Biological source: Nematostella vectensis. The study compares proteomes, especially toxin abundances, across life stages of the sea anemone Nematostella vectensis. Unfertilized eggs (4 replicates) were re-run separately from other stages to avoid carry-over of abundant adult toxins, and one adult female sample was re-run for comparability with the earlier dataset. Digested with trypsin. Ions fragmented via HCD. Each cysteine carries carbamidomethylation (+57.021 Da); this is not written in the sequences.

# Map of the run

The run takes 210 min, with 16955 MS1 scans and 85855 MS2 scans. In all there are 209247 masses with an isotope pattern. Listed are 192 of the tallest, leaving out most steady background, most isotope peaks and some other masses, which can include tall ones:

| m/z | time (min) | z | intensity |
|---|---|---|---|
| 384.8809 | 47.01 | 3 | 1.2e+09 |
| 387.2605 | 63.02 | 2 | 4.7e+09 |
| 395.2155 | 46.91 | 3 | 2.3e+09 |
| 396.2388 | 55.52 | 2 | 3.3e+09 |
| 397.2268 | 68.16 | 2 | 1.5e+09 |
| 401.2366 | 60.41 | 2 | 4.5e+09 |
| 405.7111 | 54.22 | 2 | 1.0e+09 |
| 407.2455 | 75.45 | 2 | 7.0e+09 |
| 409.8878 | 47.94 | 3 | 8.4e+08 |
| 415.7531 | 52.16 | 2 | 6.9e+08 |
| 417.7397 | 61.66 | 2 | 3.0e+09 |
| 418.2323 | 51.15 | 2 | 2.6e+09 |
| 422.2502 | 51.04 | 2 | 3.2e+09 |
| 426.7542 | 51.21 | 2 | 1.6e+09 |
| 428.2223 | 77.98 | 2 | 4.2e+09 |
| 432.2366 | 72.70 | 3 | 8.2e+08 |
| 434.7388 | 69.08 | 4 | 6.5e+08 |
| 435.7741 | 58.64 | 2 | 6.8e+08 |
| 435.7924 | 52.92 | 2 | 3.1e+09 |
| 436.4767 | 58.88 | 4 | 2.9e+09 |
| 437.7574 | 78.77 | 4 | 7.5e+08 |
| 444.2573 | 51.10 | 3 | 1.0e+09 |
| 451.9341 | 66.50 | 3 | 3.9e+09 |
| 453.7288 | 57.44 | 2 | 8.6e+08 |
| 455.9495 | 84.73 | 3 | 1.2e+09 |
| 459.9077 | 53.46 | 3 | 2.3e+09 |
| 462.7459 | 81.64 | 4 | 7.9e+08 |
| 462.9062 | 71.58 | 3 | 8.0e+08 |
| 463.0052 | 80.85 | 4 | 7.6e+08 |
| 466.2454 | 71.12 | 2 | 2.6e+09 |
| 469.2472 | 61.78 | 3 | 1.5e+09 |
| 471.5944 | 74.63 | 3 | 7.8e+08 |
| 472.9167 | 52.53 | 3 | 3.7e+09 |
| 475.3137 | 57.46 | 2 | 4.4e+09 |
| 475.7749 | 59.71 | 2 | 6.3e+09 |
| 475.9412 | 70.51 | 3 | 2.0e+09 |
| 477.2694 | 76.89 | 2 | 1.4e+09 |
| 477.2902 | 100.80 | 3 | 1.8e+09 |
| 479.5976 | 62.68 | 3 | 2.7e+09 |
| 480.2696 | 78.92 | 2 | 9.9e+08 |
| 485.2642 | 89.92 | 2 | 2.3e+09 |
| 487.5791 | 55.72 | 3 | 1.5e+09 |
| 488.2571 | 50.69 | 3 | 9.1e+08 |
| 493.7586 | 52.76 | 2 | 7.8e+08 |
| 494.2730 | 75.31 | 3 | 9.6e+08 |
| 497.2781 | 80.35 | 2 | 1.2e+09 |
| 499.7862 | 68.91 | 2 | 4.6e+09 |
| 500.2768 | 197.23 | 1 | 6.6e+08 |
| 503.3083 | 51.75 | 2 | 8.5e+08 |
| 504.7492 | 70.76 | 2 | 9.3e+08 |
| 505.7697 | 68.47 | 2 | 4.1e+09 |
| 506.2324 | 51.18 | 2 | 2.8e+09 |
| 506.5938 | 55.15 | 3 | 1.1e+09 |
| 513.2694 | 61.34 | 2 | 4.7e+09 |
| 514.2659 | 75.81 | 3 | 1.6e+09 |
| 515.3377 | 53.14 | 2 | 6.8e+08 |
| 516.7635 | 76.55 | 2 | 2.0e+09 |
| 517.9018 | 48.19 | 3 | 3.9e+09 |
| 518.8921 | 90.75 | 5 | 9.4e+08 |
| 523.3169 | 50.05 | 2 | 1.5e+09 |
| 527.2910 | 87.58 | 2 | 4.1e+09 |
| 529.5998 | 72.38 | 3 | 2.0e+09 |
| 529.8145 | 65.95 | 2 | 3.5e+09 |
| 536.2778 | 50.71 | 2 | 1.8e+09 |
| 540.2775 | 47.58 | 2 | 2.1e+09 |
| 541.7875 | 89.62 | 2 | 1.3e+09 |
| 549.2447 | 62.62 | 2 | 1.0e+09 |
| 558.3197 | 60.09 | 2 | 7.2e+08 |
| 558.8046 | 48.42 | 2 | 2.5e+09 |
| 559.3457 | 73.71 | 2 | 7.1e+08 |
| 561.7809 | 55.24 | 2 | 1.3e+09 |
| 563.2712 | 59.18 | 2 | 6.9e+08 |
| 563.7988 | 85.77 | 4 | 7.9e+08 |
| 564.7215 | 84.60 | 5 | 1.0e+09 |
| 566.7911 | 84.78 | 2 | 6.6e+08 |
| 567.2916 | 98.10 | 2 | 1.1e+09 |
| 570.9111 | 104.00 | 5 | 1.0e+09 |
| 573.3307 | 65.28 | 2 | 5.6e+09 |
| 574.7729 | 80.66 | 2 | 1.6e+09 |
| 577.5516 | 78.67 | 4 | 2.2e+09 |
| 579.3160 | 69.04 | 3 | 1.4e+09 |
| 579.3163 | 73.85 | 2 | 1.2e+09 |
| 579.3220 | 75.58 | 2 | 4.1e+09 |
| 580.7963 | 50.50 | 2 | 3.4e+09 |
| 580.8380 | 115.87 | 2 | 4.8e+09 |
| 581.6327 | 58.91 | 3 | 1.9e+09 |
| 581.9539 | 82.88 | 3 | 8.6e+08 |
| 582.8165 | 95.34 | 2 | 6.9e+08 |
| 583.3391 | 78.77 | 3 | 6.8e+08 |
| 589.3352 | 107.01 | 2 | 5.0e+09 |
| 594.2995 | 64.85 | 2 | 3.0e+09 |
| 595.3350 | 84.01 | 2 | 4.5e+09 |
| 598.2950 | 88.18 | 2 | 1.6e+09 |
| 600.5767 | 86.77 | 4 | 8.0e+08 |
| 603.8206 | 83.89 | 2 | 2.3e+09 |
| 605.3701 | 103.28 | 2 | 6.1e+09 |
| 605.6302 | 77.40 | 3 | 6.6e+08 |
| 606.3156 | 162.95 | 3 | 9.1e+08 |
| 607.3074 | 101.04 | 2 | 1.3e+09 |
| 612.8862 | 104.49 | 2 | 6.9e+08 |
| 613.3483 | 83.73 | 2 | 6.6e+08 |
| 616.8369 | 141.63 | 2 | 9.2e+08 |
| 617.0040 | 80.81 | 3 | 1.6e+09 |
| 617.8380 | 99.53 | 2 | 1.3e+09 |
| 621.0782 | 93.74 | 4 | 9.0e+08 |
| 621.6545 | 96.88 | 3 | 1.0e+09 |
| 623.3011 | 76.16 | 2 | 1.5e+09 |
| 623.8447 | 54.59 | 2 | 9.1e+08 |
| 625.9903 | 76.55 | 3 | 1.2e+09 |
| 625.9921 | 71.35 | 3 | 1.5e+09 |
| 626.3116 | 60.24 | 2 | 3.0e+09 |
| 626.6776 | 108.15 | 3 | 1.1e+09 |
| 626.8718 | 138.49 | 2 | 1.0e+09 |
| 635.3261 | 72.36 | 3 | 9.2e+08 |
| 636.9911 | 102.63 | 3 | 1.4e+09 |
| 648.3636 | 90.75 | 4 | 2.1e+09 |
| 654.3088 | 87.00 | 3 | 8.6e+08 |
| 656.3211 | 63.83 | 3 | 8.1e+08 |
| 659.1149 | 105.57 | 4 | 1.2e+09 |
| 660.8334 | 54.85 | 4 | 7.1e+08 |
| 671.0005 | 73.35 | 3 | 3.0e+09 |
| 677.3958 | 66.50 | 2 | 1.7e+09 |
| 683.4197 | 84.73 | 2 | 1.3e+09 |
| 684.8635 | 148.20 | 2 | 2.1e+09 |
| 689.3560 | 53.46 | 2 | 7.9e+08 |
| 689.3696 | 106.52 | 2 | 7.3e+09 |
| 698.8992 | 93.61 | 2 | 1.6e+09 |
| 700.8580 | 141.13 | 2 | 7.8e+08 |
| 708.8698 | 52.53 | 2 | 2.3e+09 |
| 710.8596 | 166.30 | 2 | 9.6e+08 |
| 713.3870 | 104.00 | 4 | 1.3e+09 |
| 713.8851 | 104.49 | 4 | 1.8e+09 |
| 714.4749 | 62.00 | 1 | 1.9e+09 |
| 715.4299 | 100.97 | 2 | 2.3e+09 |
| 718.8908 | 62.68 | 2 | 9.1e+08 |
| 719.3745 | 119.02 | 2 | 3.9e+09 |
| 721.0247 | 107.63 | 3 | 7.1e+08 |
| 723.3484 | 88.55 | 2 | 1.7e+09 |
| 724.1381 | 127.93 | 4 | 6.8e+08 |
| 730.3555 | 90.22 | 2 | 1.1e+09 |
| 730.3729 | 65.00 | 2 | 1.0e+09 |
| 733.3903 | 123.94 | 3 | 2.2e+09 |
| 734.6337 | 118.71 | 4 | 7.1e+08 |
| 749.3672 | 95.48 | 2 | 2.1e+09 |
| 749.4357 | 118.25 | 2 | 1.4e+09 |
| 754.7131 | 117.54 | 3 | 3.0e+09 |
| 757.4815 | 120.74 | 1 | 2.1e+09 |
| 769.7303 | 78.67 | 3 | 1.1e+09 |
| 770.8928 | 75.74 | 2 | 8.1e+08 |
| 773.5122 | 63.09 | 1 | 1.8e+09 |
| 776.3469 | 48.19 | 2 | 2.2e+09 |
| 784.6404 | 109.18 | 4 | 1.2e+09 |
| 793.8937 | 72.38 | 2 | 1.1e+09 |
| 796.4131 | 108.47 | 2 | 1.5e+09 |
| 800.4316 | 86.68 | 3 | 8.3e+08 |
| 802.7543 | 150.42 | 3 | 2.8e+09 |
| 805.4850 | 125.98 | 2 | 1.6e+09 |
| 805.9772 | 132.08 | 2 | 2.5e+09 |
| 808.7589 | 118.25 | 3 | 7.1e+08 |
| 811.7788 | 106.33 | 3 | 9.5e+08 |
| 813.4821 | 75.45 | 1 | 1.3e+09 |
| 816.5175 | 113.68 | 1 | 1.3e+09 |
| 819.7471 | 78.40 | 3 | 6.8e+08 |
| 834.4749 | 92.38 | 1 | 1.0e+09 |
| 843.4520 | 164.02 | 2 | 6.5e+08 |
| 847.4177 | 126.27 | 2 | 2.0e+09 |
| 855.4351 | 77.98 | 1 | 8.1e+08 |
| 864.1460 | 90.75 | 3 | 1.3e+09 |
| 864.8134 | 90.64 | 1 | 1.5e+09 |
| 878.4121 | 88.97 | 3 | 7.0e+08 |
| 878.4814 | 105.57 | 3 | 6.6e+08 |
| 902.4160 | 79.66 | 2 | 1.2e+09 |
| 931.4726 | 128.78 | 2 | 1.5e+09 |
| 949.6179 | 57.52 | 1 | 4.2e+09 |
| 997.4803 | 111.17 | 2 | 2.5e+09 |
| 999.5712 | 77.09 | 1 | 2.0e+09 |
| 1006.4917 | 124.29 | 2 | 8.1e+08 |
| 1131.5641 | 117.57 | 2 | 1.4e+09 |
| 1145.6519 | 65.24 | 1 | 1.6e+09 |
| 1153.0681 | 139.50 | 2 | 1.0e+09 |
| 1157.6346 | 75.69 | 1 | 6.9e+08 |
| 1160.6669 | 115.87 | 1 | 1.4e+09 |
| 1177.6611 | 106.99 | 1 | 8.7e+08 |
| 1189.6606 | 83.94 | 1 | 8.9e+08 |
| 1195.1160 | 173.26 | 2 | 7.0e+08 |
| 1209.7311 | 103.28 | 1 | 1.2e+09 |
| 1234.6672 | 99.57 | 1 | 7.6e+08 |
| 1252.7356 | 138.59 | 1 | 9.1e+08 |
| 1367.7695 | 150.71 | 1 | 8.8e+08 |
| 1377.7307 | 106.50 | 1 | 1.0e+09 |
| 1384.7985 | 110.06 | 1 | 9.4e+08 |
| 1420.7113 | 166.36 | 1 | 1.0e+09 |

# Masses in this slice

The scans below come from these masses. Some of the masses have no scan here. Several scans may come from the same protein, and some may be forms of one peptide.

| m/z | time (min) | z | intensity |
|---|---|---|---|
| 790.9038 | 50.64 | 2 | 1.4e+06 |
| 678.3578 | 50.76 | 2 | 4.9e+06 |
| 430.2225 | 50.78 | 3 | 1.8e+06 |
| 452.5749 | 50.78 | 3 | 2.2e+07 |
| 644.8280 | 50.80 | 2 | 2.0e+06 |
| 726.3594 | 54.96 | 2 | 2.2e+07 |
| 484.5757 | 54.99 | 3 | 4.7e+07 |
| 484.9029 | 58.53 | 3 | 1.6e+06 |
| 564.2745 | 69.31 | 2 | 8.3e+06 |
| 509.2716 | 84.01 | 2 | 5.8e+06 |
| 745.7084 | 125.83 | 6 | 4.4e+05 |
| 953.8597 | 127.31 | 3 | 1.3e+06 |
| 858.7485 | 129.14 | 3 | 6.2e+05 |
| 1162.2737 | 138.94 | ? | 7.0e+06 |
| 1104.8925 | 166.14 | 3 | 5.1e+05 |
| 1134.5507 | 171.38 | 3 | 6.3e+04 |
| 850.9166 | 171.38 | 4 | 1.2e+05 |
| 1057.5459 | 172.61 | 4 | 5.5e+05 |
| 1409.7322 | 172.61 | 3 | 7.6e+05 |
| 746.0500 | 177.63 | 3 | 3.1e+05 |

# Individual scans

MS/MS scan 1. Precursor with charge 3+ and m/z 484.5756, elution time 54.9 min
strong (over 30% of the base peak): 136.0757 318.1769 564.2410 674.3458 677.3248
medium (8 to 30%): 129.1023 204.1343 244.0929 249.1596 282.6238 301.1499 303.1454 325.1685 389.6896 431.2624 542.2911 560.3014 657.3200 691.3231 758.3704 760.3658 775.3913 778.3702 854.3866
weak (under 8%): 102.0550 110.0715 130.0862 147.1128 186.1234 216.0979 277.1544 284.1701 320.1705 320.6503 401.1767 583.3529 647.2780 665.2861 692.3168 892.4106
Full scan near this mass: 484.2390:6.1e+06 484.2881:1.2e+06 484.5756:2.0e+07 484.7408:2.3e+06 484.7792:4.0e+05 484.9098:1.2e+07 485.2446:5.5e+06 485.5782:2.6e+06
Explained peaks: y1 +K (147.1128); y2 +G (204.1343); y3 +N (318.1769); y4 +L (431.2624); y5 +E (560.3014); y6 +N (674.3458); y7 +T (775.3913); b2 +YR (320.1705); b4 +ED (564.2410); b4++ (282.6238); b5 +I (677.3248); b6 +T (778.3702); b6++ (389.6896); b7 +N (892.4106); y1-H2O (129.1023); y1-NH3 (130.0862); y2-H2O (186.1234); y3-NH3 (301.1499); y5-H2O (542.2911); y6-NH3 (657.3200); y7-NH3 (758.3704); b2-NH3 (303.1454); b6-H2O (760.3658); internal TN (216.0979); internal NE (244.0929); internal RED (401.1767); immonium E (102.0550); immonium Y (136.0757)
Best hit: YREDITNELNGK [99%]

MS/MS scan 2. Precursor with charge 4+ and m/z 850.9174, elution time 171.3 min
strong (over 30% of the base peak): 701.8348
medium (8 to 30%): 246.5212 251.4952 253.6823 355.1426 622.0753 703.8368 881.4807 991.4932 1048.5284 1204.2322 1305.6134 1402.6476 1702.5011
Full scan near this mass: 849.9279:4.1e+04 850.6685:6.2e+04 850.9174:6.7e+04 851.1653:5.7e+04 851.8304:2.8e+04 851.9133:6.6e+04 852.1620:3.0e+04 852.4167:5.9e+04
Explained peaks: y9 (1048.5284); y11 +PC (1305.6134); y12 +P (1402.6476); y12++ (701.8348); internal PPC (355.1426)
Best hit: FLPQDAITVASMYAPIMFPPCPVMVFNADR picked at isotope +2 [60%]

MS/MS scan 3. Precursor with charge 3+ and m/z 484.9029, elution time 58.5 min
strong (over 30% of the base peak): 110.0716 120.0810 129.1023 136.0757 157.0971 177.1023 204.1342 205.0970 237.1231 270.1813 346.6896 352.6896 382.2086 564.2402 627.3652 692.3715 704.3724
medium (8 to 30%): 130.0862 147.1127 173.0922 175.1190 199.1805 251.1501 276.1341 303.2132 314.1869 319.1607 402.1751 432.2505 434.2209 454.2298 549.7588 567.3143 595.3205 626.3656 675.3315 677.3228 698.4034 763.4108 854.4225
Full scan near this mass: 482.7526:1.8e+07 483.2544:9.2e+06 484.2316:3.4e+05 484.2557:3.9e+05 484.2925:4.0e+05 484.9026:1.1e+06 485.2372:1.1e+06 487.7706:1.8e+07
Compared with scan 1, this peptide measures about 0.98 Da heavier. Shared peaks include scan 1's b4, b5, y1 and y2. Shifted by that mass: that scan's y3 to 319.1607, y6 to 675.3315.
Explained peaks: y1 +K (147.1127); y2 +G (204.1342); y3 +N(+0.98) (319.1607); y6 +NEL (675.3315); b4 (564.2402); b5 +I (677.3228); y1-H2O (129.1023); y1-NH3 (130.0862); immonium Y (136.0757)
Best hit: YREDITNELN(+0.98)GK [99%]

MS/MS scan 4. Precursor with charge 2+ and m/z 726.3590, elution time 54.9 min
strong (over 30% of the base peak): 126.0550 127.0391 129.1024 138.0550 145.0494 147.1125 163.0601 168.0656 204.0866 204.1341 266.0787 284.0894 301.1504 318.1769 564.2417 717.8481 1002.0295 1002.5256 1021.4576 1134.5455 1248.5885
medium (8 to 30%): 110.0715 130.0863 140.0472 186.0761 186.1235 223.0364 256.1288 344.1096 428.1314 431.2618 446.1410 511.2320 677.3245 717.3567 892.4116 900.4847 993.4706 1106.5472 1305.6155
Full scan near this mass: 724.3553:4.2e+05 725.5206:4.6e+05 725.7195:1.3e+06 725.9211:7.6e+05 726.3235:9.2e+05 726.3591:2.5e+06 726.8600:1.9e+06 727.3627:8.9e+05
Same neutral mass as scan 1, in a different charge state and at about the same time. Recurring here: that scan's b4, b5, b7, y1, y2, y3 and y4.
Explained peaks: y1 +K (147.1125); y2 +G (204.1341); y3 +N (318.1769); y4 +L (431.2618); b4 (564.2417); b5 +I (677.3245); b7 +TN (892.4116); b8 +E (1021.4576); b8++ (511.2320); b9 +L (1134.5455); b10 +N (1248.5885); b11 +G (1305.6155); y1-H2O (129.1024); y1-NH3 (130.0863); y2-H2O (186.1235); y3-NH3 (301.1504); a9 (1106.5472); precursor-H2O++ (717.3567); precursor-NH3++ (717.8481)
Best hit: YREDITNELNGK [99%]

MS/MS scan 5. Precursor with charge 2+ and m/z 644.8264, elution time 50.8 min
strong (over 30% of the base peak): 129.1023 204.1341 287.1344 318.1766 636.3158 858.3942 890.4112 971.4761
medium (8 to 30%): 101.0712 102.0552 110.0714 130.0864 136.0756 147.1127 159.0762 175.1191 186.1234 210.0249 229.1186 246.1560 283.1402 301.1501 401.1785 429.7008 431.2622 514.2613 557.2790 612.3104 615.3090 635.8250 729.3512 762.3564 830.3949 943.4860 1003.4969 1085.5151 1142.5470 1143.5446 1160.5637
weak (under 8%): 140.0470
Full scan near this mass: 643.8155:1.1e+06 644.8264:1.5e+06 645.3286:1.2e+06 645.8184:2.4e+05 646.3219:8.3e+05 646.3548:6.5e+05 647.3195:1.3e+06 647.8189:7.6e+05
Relative to scan 4, this peptide measures about 163.07 Da lighter. Shared peaks include scan 4's y1, y2, y3 and y4. Moved by the same mass, divided by the ion's charge: scan 4's b4 to 401.1785 (b3 here), b5 to 514.2613 (b4 here), b7 to 729.3512 (b6 here), b8 to 858.3942 (b7 here), b8++ to 429.7008 (b7++ here).
Explained peaks: y1 +K (147.1127); y2 +G (204.1341); y3 +N (318.1766); y4 +L (431.2622); y9 (1003.4969); b3 +RED (401.1785); b4 +I (514.2613); b5 +T (615.3090); b6 +N (729.3512); b7 +E (858.3942); b7++ (429.7008); b8 +L (971.4761); b9 +N (1085.5151); b10 +G (1142.5470); y1-H2O (129.1023); y1-NH3 (130.0864); y2-H2O (186.1234); y3-NH3 (301.1501); a7 (830.3949); a8 (943.4860); precursor-H2O++ (635.8250); precursor-NH3++ (636.3158); internal DI (229.1186); immonium E (102.0552); b10 M+1 (1143.5446)
Best hit: REDITNELNGK [99%]

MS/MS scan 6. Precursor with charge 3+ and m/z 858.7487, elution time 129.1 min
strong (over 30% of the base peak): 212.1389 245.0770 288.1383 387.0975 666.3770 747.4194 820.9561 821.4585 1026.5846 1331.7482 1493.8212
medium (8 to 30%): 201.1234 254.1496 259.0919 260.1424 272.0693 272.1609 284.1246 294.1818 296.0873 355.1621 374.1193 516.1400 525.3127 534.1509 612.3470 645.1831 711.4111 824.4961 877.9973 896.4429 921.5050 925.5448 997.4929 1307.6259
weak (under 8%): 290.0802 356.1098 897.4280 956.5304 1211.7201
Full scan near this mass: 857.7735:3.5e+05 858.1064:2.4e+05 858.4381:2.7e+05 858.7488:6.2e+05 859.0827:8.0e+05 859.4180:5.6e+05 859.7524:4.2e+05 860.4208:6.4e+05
Explained peaks: y4 (525.3127); y5 +S (612.3470); y6 +V (711.4111); y7 +L (824.4961); y8 +T (925.5448); y9 +T (1026.5846); y14 (1493.8212); y14++ (747.4194); y15++ +F (820.9561); y18++ +ASI (956.5304); b2 +EC (290.0802); b4 +DE (534.1509); b2-H2O (272.0693); b3-H2O (387.0975); b4-H2O (516.1400); b5-H2O (645.1831); internal SI (201.1234); internal DE (245.0770); internal ASI-H2O (254.1496); internal EE (259.0919); internal ASI (272.1609); internal PAD (284.1246); internal PADA (355.1621); internal DEE-H2O (356.1098); internal DEE (374.1193); y15++ M+1 (821.4585)
Best hit: ECDEEASIFPADALTTLVSHQLK [99%]

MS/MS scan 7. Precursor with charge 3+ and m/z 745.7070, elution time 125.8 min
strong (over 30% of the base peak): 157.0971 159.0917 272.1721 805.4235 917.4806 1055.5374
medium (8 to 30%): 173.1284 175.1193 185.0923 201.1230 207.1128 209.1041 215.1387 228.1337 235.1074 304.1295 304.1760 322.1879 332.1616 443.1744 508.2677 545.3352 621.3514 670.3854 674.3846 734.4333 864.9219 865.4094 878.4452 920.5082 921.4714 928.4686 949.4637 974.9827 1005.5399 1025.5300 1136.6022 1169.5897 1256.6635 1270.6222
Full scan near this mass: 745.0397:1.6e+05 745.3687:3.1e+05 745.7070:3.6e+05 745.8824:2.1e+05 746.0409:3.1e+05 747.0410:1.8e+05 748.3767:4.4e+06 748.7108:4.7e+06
Explained peaks: y1 +R (175.1193); y2 +P (272.1721); y6 (670.3854); y8 +EE (928.4686); b8 (949.4637); internal SPF (332.1616); immonium W (159.0917)
Best hit: IFHGSPFYWAVEEGLLDPR picked at isotope +2 [85%]

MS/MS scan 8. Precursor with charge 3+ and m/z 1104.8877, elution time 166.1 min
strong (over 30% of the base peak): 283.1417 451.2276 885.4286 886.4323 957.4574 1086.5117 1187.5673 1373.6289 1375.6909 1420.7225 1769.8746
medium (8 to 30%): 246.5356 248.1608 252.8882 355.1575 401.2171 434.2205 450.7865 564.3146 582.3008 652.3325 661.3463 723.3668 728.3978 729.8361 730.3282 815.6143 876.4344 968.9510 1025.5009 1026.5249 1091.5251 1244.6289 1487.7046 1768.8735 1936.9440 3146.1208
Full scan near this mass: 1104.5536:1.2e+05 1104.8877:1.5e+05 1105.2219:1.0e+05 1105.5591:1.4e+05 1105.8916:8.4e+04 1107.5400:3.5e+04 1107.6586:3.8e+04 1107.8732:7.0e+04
Explained peaks: y2 +TK (248.1608); y4 +DA (434.2205); y6 +AF (652.3325); y7 +A (723.3668); y8 +Y (886.4323); y9 +A (957.4574); y10 +E (1086.5117); y11 +T (1187.5673); y12 +W (1373.6289); y16 (1768.8735); y18 +PA (1936.9440); y19++ +L (1025.5009); y16-NH3++ (876.4344); b12-H2O (1244.6289); internal APN (283.1417); internal IWT (401.2171); internal PAPNA (451.2276); internal PAPNAI (564.3146); internal PNAIW (582.3008); internal PQEFIL (728.3978); y16 M+1 (1769.8746)
Best hit: ATFGLASPQEFILPAPNAIWTEAYAAFDATK picked at isotope +1 [50%]; else ATFGLASPQEFILPAPN(+0.98)AIWTEAYAAFDATK [30%]; else ATFGLASPQ(+0.98)EFILPAPNAIWTEAYAAFDATK [10%]

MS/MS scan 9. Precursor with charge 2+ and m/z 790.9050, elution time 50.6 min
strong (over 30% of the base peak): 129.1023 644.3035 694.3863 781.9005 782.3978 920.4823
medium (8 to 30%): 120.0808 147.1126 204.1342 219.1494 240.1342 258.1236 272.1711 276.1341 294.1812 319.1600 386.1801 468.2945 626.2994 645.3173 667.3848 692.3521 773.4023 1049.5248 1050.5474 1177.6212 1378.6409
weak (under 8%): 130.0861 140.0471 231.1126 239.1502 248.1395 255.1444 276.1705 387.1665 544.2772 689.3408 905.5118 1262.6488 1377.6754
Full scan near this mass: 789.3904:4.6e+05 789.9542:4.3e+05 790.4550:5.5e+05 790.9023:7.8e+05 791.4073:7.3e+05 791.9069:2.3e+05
Explained peaks: y1 +K (147.1126); y2 +G (204.1342); y3 +N(+0.98) (319.1600); y11++ (645.3173); b10 (1262.6488); b11 +N(+0.98) (1377.6754); b11++ (689.3408); y1-H2O (129.1023); y1-NH3 (130.0861); precursor-H2O++ (781.9005); precursor-NH3++ (782.3978)
Best hit: KYREDITNELN(+0.98)GK [45%]

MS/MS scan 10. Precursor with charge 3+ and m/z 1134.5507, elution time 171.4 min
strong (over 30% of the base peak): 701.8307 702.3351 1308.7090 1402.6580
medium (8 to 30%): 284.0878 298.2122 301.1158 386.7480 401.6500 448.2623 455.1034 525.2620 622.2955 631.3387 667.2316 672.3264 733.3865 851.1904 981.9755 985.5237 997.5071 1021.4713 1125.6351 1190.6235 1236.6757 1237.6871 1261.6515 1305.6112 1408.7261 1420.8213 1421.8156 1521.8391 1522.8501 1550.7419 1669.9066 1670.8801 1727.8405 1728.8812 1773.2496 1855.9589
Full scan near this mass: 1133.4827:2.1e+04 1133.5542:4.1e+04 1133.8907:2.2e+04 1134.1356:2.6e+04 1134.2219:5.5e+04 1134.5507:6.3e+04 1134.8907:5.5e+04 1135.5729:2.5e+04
Explained peaks: y5 (622.2955); y11 (1305.6112); y12 +P (1402.6580); y12++ (701.8307); b6 (672.3264); b9 +ITV (985.5237); internal NAD (301.1158); internal PQDAI (525.2620); y12++ M+1 (702.3351)
Best hit: FLPQDAITVASMYAPIMFPPCPVMVFNADR picked at isotope +3 [60%]

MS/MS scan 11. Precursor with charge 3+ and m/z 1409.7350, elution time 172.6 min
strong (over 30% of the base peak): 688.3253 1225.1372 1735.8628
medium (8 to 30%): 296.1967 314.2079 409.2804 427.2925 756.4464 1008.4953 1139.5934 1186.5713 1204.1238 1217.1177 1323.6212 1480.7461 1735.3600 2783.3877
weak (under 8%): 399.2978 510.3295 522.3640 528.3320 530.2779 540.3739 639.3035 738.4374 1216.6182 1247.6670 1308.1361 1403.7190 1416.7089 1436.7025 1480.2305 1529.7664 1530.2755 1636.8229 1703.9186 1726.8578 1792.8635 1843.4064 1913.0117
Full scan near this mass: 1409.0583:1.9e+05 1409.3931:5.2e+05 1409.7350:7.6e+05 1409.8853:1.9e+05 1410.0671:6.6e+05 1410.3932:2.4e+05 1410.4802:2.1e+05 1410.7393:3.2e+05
Explained peaks: y8 (688.3253); y13 (1186.5713); y14 +H (1323.6212); y15 +L (1436.7025); y17 +SL (1636.8229); y19 +YL (1913.0117); y28++ (1480.2305); y29++ +V (1529.7664); y33++ (1735.3600); y34++ +D (1792.8635); y35++ +T (1843.4064); b3 +LLS (314.2079); b4 +L (427.2925); b5 +L (540.3739); b7 +TD (756.4464); y33-NH3++ (1726.8578); b3-H2O (296.1967); b4-H2O (409.2804); b5-H2O (522.3640); b7-H2O (738.4374); a4 (399.2978); internal PANEVQ (639.3035); y29++ M+1 (1530.2755); y33++ M+1 (1735.8628)
Best hit: LLSLLTDPANEVQTVQQAYEVYLSLLHGLVNDPGGAGDSK picked at isotope +2 [90%]

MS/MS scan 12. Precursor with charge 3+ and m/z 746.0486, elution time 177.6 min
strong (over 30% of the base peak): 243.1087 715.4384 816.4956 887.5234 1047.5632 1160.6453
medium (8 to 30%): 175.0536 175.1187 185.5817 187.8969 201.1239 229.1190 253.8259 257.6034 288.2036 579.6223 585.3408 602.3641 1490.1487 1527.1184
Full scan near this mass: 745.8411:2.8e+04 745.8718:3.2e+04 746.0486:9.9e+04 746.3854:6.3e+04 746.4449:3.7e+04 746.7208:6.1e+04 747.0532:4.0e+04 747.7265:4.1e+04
Explained peaks: no ion series assigned
Best hit: no peptide assigned

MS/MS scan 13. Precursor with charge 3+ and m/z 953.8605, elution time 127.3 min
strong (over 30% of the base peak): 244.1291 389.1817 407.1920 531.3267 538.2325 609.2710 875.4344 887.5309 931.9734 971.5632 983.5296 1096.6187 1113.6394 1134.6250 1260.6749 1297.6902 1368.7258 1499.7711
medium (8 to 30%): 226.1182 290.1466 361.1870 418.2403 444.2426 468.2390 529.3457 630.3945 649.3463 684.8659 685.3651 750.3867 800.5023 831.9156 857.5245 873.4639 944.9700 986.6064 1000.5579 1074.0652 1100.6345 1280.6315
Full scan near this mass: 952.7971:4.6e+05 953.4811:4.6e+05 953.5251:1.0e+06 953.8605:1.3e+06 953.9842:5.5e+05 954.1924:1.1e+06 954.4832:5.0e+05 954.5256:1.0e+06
Explained peaks: y4 (529.3457); y7 +SAL (800.5023); y8 +S (887.5309); y9 +V (986.6064); y10 +N (1100.6345); y11 +C (1260.6749); y16++ (873.4639); b9++ (444.2426); b10 +I (1000.5579); b11 +L (1113.6394); b10-NH3 (983.5296); b11-NH3 (1096.6187)
Best hit: QGSPPHVIAILPLSSTCNVSSALQLLR picked at isotope +1 [90%]

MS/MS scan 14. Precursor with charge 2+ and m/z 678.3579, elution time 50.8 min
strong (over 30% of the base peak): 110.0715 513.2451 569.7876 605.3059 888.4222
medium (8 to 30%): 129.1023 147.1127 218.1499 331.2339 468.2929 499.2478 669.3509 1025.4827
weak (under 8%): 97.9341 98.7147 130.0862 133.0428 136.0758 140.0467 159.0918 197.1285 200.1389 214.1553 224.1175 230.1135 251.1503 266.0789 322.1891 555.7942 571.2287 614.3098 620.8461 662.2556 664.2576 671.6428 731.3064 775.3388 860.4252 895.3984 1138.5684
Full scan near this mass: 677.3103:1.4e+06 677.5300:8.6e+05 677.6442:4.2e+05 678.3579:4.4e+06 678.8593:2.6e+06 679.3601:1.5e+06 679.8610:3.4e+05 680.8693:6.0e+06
Explained peaks: y1 +K (147.1127); y2 +A (218.1499); y3 +L (331.2339); y4 +H (468.2929); b5 (662.2556); b6 +L (775.3388); b7 +I (888.4222); b8 +H (1025.4827); b8++ (513.2451); b9 +L (1138.5684); b9++ (569.7876); b10++ +A (605.3059); y1-H2O (129.1023); y1-NH3 (130.0862); y2-H2O (200.1389); a1 (133.0428); a7 (860.4252); precursor-H2O++ (669.3509); internal IH (251.1503); internal HLA (322.1891); immonium H (110.0715)
Best hit: CSREELIHLAK [99%]

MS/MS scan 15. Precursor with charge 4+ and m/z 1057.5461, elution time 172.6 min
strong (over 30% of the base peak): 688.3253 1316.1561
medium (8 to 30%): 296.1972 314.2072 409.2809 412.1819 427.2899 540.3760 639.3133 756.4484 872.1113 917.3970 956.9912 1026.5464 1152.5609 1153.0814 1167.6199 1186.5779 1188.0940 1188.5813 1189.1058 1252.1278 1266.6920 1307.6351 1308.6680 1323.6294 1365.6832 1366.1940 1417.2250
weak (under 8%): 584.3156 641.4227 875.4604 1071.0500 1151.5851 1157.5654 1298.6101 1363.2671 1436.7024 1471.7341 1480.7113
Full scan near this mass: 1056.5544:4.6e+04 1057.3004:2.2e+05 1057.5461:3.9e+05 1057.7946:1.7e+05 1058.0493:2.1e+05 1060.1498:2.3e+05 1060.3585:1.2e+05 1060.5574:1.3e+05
Explained peaks: y8 (688.3253); y10 +ND (917.3970); y13 +GLV (1186.5779); y14 +H (1323.6294); y15 +L (1436.7024); y18++ +LSL (875.4604); y19++ +Y (956.9912); y21++ +EV (1071.0500); y23++ +AY (1188.0940); y24++ +Q (1252.1278); y25++ +Q (1316.1561); y26++ +V (1365.6832); b3 +LLS (314.2072); b4 +L (427.2899); b5 +L (540.3760); b6 +T (641.4227); b7 +D (756.4484); b11 (1167.6199); b12 +V (1266.6920); y25-NH3++ (1307.6351); y28-NH3++ (1471.7341); b3-H2O (296.1972); b4-H2O (409.2809); internal PANE (412.1819); internal PANEVQ (639.3133); y26++ M+1 (1366.1940)
Best hit: LLSLLTDPANEVQTVQQAYEVYLSLLHGLVNDPGGAGDSK picked at isotope +2 [90%]; else LLSLLTDPANEVQ(+0.98)TVQQAYEVYLSLLHGLVNDPGGAGDSK picked at isotope +1 [5%]

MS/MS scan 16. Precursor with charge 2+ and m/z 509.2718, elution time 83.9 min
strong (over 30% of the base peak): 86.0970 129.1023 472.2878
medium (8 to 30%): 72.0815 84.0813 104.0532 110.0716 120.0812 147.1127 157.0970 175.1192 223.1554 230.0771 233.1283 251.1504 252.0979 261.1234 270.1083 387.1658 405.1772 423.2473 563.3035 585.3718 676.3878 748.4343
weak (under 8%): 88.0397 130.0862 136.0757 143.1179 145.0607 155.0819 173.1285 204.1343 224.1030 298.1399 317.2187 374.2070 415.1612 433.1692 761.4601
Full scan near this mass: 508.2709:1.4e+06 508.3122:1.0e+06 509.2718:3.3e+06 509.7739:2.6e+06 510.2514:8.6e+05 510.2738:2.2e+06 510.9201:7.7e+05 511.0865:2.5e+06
Explained peaks: y1 +R (175.1192); y4 +PSL (472.2878); y5 +L (585.3718); y6 +Y (748.4343); y7++ +P (423.2473); b3 +DGP (270.1083); b4 +Y (433.1692); b3-H2O (252.0979); b4-H2O (415.1612); a1 (88.0397); a2 (145.0607); a4 (405.1772); internal GP (155.0819); internal PY-CO (233.1283); internal PY (261.1234); internal PYL (374.2070); immonium L/I (86.0970); immonium Y (136.0757)
Best hit: DGPYLPSLR [99%]

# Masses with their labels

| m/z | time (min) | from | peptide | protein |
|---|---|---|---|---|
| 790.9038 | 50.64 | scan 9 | KYREDITNELN(+0.98)GK (only a guess) | 14-3-3 domain-containing protein (A7S252), if the peptide is right |
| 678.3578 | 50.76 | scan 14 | CSREELIHLAK | 14-3-3 domain-containing protein (A7S252) |
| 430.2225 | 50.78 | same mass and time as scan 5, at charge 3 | REDITNELNGK | 14-3-3 domain-containing protein (A7S252) |
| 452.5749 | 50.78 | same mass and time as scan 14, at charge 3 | CSREELIHLAK | 14-3-3 domain-containing protein (A7S252) |
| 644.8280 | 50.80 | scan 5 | REDITNELNGK | 14-3-3 domain-containing protein (A7S252) |
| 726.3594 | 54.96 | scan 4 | YREDITNELNGK | 14-3-3 domain-containing protein (A7S252) |
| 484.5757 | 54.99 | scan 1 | YREDITNELNGK | 14-3-3 domain-containing protein (A7S252) |
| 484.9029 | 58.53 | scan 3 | YREDITNELN(+0.98)GK | 14-3-3 domain-containing protein (A7S252) |
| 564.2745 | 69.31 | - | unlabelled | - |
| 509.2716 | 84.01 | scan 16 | DGPYLPSLR | Pre-PUA domain-containing protein (A7T6F7) |
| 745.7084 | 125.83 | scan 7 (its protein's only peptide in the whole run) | IFHGSPFYWAVEEGLLDPR picked at isotope +2 | Agmatinase (A7S529) (rests on one peptide) |
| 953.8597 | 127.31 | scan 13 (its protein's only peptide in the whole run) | QGSPPHVIAILPLSSTCNVSSALQLLR picked at isotope +1 | Pre-rRNA-processing protein TSR1 homolog (A7SGF5) (rests on one peptide) |
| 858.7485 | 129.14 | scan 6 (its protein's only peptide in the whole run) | ECDEEASIFPADALTTLVSHQLK | Pre-rRNA-processing protein TSR1 homolog (A7SGF5) (rests on one peptide) |
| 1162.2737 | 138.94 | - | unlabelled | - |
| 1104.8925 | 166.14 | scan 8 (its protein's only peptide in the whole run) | ATFGLASPQEFILPAPNAIWTEAYAAFDATK picked at isotope +1 (uncertain) | BRO1 domain-containing protein (A7RZU6) (rests on one peptide) |
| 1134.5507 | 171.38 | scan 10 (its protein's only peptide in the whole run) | FLPQDAITVASMYAPIMFPPCPVMVFNADR picked at isotope +3 (uncertain) | Pre-rRNA-processing protein TSR1 homolog (A7SGF5), if the peptide is right (rests on one peptide) |
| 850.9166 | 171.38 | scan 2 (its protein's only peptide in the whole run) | FLPQDAITVASMYAPIMFPPCPVMVFNADR picked at isotope +2 (uncertain) | Pre-rRNA-processing protein TSR1 homolog (A7SGF5), if the peptide is right (rests on one peptide) |
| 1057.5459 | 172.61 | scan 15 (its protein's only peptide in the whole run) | LLSLLTDPANEVQTVQQAYEVYLSLLHGLVNDPGGAGDSK picked at isotope +2 | BRO1 domain-containing protein (A7RZU6) (rests on one peptide) |
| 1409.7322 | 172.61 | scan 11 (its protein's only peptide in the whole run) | LLSLLTDPANEVQTVQQAYEVYLSLLHGLVNDPGGAGDSK picked at isotope +2 | BRO1 domain-containing protein (A7RZU6) (rests on one peptide) |
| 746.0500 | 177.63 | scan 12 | unlabelled | - |

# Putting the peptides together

- Scans 1, 3, 4, 5 and 14: 3 peptides of 14-3-3 domain-containing protein (NEMVEDRAFT_v1g165473, A7S252). These scans cover residues 9-19 and 88-99 of its 248 residues. Scan 9 may belong here too.
- Scans 6 and 13: 2 peptides of Pre-rRNA-processing protein TSR1 homolog (NEMVEDRAFT_v1g170367, A7SGF5). These scans cover residues 83-132 of its 794 residues. Scans 2 and 10 may belong here too.
- Scans 8, 11 and 15: 2 peptides of BRO1 domain-containing protein (NEMVEDRAFT_v1g183877, A7RZU6). These scans cover residues 44-83 and 347-377 of its 414 residues.